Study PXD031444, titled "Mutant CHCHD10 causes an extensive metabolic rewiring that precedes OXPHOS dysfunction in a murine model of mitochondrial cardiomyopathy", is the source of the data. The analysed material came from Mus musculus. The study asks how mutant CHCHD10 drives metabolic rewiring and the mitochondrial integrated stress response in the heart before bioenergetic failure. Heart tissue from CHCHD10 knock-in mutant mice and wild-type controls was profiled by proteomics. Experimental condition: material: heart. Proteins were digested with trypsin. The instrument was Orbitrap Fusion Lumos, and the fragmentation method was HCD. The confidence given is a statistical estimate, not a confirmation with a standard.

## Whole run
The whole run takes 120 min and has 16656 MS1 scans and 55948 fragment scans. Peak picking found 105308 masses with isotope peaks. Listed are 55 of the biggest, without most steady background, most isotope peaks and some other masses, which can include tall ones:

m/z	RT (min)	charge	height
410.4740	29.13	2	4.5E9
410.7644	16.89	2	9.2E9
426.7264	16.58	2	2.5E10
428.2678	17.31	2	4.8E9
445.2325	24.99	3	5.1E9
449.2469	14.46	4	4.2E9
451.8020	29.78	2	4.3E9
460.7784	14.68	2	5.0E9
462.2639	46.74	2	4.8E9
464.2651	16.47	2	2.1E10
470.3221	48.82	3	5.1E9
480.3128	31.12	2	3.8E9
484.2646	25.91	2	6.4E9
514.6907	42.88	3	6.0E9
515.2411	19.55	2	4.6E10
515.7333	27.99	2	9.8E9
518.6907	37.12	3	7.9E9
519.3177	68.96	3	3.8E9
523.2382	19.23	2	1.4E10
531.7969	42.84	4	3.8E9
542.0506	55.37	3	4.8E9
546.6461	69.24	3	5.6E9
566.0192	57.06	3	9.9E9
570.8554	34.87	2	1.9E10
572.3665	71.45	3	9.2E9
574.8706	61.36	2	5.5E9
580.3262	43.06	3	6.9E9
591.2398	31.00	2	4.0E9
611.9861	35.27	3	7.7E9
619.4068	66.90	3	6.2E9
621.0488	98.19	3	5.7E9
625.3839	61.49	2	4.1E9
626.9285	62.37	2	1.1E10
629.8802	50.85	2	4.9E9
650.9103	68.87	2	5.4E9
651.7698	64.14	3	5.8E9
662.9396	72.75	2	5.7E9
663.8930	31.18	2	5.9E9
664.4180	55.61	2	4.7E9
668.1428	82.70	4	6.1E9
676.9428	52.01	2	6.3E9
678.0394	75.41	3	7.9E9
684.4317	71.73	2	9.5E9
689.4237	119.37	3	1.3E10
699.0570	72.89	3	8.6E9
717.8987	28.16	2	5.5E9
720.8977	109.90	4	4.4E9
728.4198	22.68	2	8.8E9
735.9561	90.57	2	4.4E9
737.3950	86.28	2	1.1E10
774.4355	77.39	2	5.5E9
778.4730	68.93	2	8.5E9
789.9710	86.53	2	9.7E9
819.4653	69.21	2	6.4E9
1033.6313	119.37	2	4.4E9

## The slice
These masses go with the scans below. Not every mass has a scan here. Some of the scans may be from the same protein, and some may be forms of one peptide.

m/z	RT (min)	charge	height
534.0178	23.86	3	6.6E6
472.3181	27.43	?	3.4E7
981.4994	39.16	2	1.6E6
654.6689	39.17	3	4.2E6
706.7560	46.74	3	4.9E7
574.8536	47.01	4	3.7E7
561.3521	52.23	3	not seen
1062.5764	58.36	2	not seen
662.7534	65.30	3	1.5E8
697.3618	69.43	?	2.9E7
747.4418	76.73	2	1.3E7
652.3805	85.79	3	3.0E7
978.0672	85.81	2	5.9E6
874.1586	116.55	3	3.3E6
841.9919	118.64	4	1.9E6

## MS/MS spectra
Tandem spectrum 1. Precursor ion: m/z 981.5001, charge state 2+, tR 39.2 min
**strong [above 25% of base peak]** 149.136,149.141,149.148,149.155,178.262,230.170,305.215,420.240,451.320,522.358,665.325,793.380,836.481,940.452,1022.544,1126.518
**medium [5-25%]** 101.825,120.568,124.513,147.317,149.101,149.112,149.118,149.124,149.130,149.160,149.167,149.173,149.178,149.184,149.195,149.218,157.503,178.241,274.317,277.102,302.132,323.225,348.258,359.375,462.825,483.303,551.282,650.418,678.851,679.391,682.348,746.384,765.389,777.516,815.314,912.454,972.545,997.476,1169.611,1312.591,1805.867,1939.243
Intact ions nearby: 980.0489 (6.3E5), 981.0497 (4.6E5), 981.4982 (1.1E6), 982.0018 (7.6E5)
Peaks accounted for: b4 at 793.380, y1 at 451.320, b1 at 420.240, y5 at 836.481, y2 at 522.358, y7 at 1022.544, cleaved tag at 305.215, b3 at 665.325, b5 at 940.452, b7 at 1126.518, y3 at 650.418, b2 at 551.282, y8 at 1169.611, a4 at 765.389, b6 at 997.476, b9 at 1312.591, a5 at 912.454
Candidate peptides:
* [+304.2071]-DMNQFGEGEQAK[+304.2071] [secure, 99%]

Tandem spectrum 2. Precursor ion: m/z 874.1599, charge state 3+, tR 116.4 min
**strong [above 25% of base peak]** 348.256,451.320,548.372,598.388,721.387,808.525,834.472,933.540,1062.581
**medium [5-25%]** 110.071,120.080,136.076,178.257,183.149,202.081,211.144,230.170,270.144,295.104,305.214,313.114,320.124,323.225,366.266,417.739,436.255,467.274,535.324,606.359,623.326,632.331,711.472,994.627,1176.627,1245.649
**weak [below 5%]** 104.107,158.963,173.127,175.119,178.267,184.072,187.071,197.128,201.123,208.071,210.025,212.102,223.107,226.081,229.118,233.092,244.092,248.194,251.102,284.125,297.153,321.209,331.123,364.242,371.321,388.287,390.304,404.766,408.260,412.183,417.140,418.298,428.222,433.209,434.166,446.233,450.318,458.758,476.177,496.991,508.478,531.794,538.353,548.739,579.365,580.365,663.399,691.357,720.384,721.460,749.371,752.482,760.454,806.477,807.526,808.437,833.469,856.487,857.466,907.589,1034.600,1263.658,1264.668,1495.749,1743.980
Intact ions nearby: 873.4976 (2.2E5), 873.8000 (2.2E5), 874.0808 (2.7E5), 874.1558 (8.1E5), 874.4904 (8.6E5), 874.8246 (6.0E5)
Peaks accounted for: y4 at 808.525, b5 at 834.472, b6 at 933.540, b4 at 721.387, y2 at 598.388, y1 at 451.320, b7 at 1062.581, int(PI-CO) at 183.149, imm. Y at 136.076, b2 at 535.324, cleaved tag at 305.214, b3 at 606.359, int(ENS-H2O) at 313.114, b1 at 436.255, b9-H2O at 1245.649, b8 at 1176.627, y3 at 711.472, y6 at 994.627, imm. F at 120.080, int(PI) at 211.144, int(NS) at 202.081, int(SI) at 201.123, int(SY-CO) at 223.107, y5 at 907.589, int(DL) at 229.118, int(SI-CO) at 173.127, int(NS-H2O) at 184.072, int(EN-H2O) at 226.081, b9 isotope at 1264.668, int(EN) at 244.092, int(ENS) at 331.123, b9 at 1263.658, b11-H2O at 1495.749, y4++ at 404.766, a5 at 806.477, int(SY) at 251.102, int(VP) at 197.128, int(AD) at 187.071, int(SY-H2O) at 233.092, a1 at 408.260
Candidate peptides:
* [+304.2071]-MVADLVENSYSISVPIFK[+304.2071] [secure, 99%]

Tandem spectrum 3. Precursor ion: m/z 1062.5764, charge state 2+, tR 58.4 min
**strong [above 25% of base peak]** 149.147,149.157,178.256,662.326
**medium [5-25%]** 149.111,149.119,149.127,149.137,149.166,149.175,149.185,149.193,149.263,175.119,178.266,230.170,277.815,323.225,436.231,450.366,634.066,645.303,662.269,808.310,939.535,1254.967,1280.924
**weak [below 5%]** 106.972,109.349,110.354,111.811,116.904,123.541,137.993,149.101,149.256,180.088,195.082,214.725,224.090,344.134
Peaks accounted for: no assignments
Candidate peptides: not identified

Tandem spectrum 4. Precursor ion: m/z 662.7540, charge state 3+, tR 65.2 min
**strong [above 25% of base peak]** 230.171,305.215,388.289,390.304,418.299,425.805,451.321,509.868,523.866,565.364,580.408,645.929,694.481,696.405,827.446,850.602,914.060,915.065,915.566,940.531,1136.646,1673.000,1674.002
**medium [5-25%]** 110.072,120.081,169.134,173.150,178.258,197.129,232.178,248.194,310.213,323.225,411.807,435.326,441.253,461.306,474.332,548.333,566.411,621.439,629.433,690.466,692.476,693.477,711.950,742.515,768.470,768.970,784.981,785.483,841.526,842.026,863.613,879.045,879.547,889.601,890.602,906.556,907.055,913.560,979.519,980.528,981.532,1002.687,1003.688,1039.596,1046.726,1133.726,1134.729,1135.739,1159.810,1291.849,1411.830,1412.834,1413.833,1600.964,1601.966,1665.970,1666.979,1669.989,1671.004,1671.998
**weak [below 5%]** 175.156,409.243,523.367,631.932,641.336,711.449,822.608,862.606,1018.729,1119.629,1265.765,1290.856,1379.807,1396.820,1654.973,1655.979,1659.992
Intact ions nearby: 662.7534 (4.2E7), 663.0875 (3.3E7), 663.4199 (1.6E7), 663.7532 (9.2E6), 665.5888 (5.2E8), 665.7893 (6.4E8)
Peaks accounted for: b1 at 418.299, cleaved tag at 305.215, b2++ at 425.805, y1 at 451.321, b5++ at 580.408, y2 at 565.364, b4++ at 523.866, y3 at 696.405, y7 at 1136.646, y4 at 827.446, a1 at 390.304, b6++ at 645.929, y5 at 940.531, b2 at 850.602, y8++ isotope at 785.483, y8++ at 784.981, b8++ isotope at 768.970, b5 at 1159.810, b4 at 1046.726, int(K[+304.2071]PV) at 629.433, int(PV-CO) at 169.134, int(PVL) at 310.213, int(PV) at 197.129, int(K[+304.2071]PVL) at 742.515, b8++ at 768.470, int(PVLM) at 441.253, b3++ at 474.332, y2-NH3 at 548.333, y6 at 1039.596, b6 isotope at 1291.849, b6 at 1290.856, y7-NH3 at 1119.629, b7++ at 711.449, a2 at 822.608, a4 at 1018.729
Candidate peptides:
* [+304.2071]-IK[+304.2071]PVLMMNK[+304.2071] [secure, 99%]

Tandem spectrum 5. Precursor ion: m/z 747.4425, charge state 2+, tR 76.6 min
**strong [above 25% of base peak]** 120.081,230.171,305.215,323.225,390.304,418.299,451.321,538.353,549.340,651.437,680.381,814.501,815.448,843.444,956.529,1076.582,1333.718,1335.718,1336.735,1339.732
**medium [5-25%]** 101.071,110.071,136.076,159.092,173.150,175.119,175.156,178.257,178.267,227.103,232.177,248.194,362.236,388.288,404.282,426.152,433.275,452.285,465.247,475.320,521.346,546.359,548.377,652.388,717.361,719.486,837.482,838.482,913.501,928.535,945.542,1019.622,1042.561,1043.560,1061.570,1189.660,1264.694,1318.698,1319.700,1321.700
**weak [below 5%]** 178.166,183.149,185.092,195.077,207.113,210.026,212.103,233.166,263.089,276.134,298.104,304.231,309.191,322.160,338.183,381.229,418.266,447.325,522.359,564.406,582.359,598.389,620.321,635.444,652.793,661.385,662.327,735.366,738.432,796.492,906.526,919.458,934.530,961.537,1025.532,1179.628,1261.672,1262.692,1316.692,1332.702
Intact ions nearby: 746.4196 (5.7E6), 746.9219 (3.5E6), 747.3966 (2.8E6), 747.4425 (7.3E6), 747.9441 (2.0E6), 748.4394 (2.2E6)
Peaks accounted for: b1 at 418.299, y2 at 538.353, b4 at 843.444, b3 at 680.381, cleaved tag at 305.215, b2 at 549.340, y1 at 451.321, b5 at 956.529, a1 at 390.304, y4 at 814.501, y3 at 651.437, y6 at 1076.582, a4 at 815.448, y5 at 945.542, imm. Y at 136.076, b6 at 1043.560, a3 at 652.388, a5 at 928.535, a2 at 521.346, int(MMY) at 426.152, precursor-H2O++ at 738.432, y4-H2O at 796.492, int(MM) at 263.089
Candidate peptides:
* [+304.2071]-LMMYISK[+304.2071] [secure, 99%]

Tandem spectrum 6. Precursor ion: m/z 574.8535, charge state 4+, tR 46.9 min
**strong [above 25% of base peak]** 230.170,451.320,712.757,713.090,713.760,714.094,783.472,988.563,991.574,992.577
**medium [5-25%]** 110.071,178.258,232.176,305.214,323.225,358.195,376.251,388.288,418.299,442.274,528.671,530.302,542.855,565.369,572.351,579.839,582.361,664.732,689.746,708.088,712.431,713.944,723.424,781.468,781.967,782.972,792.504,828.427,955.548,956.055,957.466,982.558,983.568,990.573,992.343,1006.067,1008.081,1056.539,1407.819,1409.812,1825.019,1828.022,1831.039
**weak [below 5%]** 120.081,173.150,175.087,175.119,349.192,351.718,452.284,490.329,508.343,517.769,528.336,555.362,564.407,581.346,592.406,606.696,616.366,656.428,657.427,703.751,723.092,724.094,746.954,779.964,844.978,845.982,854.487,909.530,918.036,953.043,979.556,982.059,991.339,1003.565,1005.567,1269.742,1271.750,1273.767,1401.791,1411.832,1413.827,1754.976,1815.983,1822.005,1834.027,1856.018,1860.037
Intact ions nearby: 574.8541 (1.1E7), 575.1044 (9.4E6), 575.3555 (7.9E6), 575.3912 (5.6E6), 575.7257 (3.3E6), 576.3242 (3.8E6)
Peaks accounted for: y1 at 451.320, b6+++ at 528.671, cleaved tag at 305.214, y2 at 582.361, b6++ at 792.504, y5 at 957.466, y4 at 828.427, b7+++ at 572.351, y6 at 1056.539, b1 at 376.251, b5+++ at 490.329
Candidate peptides:
* [+304.2071]-AK[+304.2071]K[+304.2071]VEDMMK[+304.2071] [probable, 90%]

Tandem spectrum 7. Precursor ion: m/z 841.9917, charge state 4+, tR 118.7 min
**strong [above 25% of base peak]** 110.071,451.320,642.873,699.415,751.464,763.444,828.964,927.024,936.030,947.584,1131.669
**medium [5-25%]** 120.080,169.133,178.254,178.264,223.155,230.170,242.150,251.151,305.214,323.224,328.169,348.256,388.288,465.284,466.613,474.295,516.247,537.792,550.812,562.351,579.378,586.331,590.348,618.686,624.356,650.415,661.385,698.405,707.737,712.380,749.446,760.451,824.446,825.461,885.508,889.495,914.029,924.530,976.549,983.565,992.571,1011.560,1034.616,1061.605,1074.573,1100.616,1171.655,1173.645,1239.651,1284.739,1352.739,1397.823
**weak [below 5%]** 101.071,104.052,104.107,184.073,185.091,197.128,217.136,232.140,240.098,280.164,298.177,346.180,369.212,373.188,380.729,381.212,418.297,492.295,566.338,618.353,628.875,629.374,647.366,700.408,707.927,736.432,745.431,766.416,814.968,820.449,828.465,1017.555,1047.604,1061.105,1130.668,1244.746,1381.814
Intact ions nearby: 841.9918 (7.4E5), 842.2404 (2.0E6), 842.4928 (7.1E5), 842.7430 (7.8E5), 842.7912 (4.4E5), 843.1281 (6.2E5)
Peaks accounted for: b11++ at 763.444, y8 at 1131.669, b9++ at 642.873, imm. H at 110.071, b12++ at 828.964, b14-H2O++ at 927.024, b10++ at 699.415, b14++ at 936.030, y1 at 451.320, y4 at 751.464, y6 at 947.584, b13++ at 885.508, b8++ at 586.331, y2 at 579.378, b7++ at 550.812, y3 at 650.415, b15-H2O++ at 983.565, int(IH) at 251.151, b16+++ at 707.737, int(IH-CO) at 223.155, b7 at 1100.616, y7 at 1034.616, y6++ at 474.295, cleaved tag at 305.214, b8 at 1171.655, int(ITIH) at 465.284, b16++ isotope at 1061.605, int(PV-CO) at 169.133, y2-NH3 at 562.351, int(MIT-H2O) at 328.169, int(LQ) at 242.150, b9 at 1284.739, b15++ at 992.571, b10 at 1397.823, imm. Q at 101.071, imm. M at 104.052, int(PV) at 197.128, y8++ at 566.338, b17+++ at 745.431, b16++ at 1061.105, y9 at 1244.746, b12-NH3++ at 820.449, y10 at 1381.814, int(LPS) at 298.177, int(PS) at 185.091, int(LQM) at 373.188, int(LPS-H2O) at 280.164, int(PSPV) at 381.212, int(PVTA) at 369.212, int(MIT) at 346.180
Candidate peptides:
* [+304.2071]-RWLPAGDALLQMITIHLPSPVTAQK[+304.2071] [secure, 99%]
Another precursor seems to contribute: [+304.2071]-LGDAVEQGVINNSVLGYFIGR (3+, m/z 842.46): y2 at 232.140, y4 at 492.295, b3 at 590.348, b4 at 661.385, y6 at 712.380, b5 at 760.451, y7 at 825.461, b6 at 889.495, y8 at 924.530, y9 at 1011.560, b7 at 1017.555, b8 at 1074.573, b9 at 1173.645, y11 at 1239.651, y12 at 1352.739

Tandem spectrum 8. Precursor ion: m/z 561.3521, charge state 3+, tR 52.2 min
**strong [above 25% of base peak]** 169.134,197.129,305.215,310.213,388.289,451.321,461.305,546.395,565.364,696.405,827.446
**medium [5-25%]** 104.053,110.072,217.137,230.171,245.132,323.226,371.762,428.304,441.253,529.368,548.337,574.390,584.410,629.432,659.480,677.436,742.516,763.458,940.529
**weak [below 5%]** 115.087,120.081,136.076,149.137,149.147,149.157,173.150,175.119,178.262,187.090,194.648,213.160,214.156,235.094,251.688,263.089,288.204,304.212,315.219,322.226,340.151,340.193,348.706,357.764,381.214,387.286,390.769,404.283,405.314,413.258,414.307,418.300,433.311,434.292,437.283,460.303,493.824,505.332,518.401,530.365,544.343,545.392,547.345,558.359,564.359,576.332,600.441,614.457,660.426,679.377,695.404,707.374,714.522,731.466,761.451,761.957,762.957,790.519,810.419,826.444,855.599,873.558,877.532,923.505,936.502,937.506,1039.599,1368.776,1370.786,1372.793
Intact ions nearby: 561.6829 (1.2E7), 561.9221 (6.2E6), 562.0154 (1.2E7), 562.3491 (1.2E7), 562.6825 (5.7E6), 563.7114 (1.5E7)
Against scan 4, this peptide measures about 304.21 Da lighter. Recurring here: that scan's y1, y2, y3, y4, y5 and y6. Moved by the same mass, divided by the ion's charge: scan 4's b2 to 546.395, b3++ to 322.226, b4 to 742.516, b4++ to 371.762, b5 to 855.599.
Peaks accounted for: b2 at 546.395, y2 at 565.364, y3 at 696.405, y4 at 827.446, cleaved tag at 305.215, int(PVL) at 310.213, y1 at 451.321, y5 at 940.529, b4 at 742.516, b4++ at 371.762, b2-NH3 at 529.368, int(K[+304.2071]PV) at 629.432, y2-NH3 at 548.337, int(PVLM) at 441.253, b5++ at 428.304, imm. M at 104.053, b5 at 855.599, y3-NH3 at 679.377, a4 at 714.522, y4-NH3 at 810.419, b3++ at 322.226, y1-H2O at 433.311, a2 at 518.401, y3++ at 348.706, y5-NH3 at 923.505, y1-NH3 at 434.292, y6 at 1039.599, y3-NH3++ at 340.193, b6++ at 493.824
Candidate peptides:
* IK[+304.2071]PVLMMNK[+304.2071] [secure, 99%]

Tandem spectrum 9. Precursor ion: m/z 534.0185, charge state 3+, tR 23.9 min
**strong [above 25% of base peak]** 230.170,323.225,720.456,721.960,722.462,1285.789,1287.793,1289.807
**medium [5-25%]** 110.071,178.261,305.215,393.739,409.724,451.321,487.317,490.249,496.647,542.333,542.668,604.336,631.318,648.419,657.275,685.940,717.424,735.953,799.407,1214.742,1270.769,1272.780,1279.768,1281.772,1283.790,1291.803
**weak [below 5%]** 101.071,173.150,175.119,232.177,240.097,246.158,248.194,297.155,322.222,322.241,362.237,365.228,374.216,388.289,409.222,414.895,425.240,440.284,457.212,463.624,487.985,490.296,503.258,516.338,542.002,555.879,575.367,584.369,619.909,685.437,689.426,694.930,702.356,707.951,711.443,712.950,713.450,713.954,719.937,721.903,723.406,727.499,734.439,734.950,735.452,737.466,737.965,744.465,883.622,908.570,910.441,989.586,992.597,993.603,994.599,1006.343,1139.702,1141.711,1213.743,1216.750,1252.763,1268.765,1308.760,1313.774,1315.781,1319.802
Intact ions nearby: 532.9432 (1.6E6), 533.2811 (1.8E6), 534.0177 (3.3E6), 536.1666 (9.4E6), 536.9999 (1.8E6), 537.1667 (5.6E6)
Peaks accounted for: y1 at 451.321, cleaved tag at 305.215, b4 at 604.336, b5 at 717.424, b6++ at 575.367, b3 at 490.296, y6++ at 619.909, y4++ at 555.879, y2 at 883.622, b1 at 362.237, a5 at 689.426
Candidate peptides:
* [+304.2071]-GGANIK[+304.2071]K[+304.2071] [probable, 90%]

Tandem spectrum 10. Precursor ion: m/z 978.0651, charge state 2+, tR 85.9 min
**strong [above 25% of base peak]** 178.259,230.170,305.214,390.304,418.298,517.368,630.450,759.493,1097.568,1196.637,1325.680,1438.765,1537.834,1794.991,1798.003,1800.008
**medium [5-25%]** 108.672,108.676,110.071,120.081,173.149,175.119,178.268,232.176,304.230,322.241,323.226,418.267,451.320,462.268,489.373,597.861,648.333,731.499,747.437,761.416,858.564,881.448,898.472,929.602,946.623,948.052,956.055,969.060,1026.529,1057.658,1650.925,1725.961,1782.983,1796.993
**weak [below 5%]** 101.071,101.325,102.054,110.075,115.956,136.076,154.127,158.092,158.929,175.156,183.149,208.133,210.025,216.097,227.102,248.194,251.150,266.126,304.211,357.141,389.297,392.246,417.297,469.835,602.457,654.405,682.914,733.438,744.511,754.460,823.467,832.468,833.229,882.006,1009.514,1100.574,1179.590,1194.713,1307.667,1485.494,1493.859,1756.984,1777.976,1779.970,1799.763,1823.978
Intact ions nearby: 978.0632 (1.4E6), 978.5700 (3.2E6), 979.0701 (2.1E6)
Peaks accounted for: b1 at 418.298, b2 at 517.368, y13 at 1438.765, y14 at 1537.834, b4 at 759.493, y11 at 1196.637, y10 at 1097.568, y12 at 1325.680, a1 at 390.304, cleaved tag at 305.214, b3 at 630.450, y8 at 898.472, y1 at 175.119, y4 at 462.268, b5 at 858.564, y6 at 648.333, b7 at 1057.658, y9 at 1026.529, b6 at 929.602, y7 at 761.416, imm. H at 110.071, precursor-H2O++ at 969.060, b8++ at 597.861, a2 at 489.373, b11++ at 747.437, y8-NH3 at 881.448, a4 at 731.499, b9++ at 654.405, b14-H2O++ at 882.006, b11 at 1493.859, y12-H2O at 1307.667, b8 at 1194.713, b13-H2O++ at 832.468, y9-NH3 at 1009.514, a3 at 602.457, int(HL) at 251.150, b10++ at 682.914, int(QH) at 266.126, y1-NH3 at 158.092, imm. Q at 101.071, imm. E at 102.054
Candidate peptides:
* [+304.2071]-LVLEVAQHLGESTVR [secure, 99%]

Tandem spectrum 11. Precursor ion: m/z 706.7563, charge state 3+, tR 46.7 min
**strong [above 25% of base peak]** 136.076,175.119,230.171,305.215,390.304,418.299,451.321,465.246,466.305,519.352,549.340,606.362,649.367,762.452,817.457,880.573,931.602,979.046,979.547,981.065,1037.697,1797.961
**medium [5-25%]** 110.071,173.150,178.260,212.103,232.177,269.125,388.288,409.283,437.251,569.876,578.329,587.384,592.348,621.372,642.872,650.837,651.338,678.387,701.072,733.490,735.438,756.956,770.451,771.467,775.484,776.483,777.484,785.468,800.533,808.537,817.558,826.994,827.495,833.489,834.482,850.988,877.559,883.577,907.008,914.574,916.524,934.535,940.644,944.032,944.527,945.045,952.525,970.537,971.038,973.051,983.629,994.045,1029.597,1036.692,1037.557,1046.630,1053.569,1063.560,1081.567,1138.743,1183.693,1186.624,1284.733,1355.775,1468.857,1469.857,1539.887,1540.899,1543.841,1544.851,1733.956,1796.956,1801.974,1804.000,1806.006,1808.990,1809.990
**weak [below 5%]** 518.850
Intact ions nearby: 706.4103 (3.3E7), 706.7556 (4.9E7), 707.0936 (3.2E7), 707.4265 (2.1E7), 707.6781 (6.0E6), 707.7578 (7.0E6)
Peaks accounted for: b1 at 418.299, y4 at 1037.697, b2 at 549.340, cleaved tag at 305.215, b3 at 606.362, b5 at 817.457, a1 at 390.304, y4++ at 519.352, y1 at 451.321, imm. Y at 136.076, b7 at 1081.567, y5 at 1138.743, y5++ at 569.876, b10++ at 834.482, y10++ at 850.988, y9++ at 785.468, y3 at 940.644, y8++ at 756.956, int(GPN) at 269.125, a7 at 1053.569, int(PGK[+304.2071]) at 587.384, b7-H2O at 1063.560
Candidate peptides:
* [+304.2071]-IMGPNYTPGK[+304.2071]K[+304.2071] [secure, 99%]
Another precursor seems to contribute: [+304.2071]-C[+57.0215]LALATHDNPLK[+304.2071]R (3+, m/z 706.41): y1 at 175.119, b2 at 578.329, b3 at 649.367, b4 at 762.452, y4 at 817.558, b5 at 833.489, y5 at 931.602, b6 at 934.535, y6 at 1046.630, y7 at 1183.693, b8 at 1186.624, y8 at 1284.733, y9 at 1355.775, y10 at 1468.857, y11 at 1539.887

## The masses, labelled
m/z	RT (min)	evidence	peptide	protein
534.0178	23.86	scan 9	[+304.2071]-GGANIK[+304.2071]K[+304.2071]	Hdlbp
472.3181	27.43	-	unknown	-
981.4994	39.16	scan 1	[+304.2071]-DMNQFGEGEQAK[+304.2071]	Hdlbp
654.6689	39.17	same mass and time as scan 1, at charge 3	[+304.2071]-DMNQFGEGEQAK[+304.2071]	Hdlbp
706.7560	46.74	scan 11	[+304.2071]-IMGPNYTPGK[+304.2071]K[+304.2071]	Eef2
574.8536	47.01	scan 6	[+304.2071]-AK[+304.2071]K[+304.2071]VEDMMK[+304.2071]	Eef2
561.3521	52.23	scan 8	IK[+304.2071]PVLMMNK[+304.2071]	Eef2
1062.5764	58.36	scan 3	unknown	-
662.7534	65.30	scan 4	[+304.2071]-IK[+304.2071]PVLMMNK[+304.2071]	Eef2
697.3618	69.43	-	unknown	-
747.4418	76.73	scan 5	[+304.2071]-LMMYISK[+304.2071]	Eef2
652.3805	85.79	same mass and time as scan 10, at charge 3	[+304.2071]-LVLEVAQHLGESTVR	Atp5f1b
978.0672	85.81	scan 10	[+304.2071]-LVLEVAQHLGESTVR	Atp5f1b
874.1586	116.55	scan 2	[+304.2071]-MVADLVENSYSISVPIFK[+304.2071]	Hdlbp
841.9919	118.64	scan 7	[+304.2071]-RWLPAGDALLQMITIHLPSPVTAQK[+304.2071]	Eef2

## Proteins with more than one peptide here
- Scans 1, 2 and 9: 3 peptides of Vigilin (Hdlbp, Q8VDJ3). These scans cover residues 91-102, 573-590 and 600-606 of its 1268 residues.
- Scans 4, 5, 6, 7, 8 and 11: 5 peptides of Elongation factor 2 (Eef2, P58252). These scans cover residues 151-159, 250-258, 342-366, 394-400 and 429-439 of its 858 residues.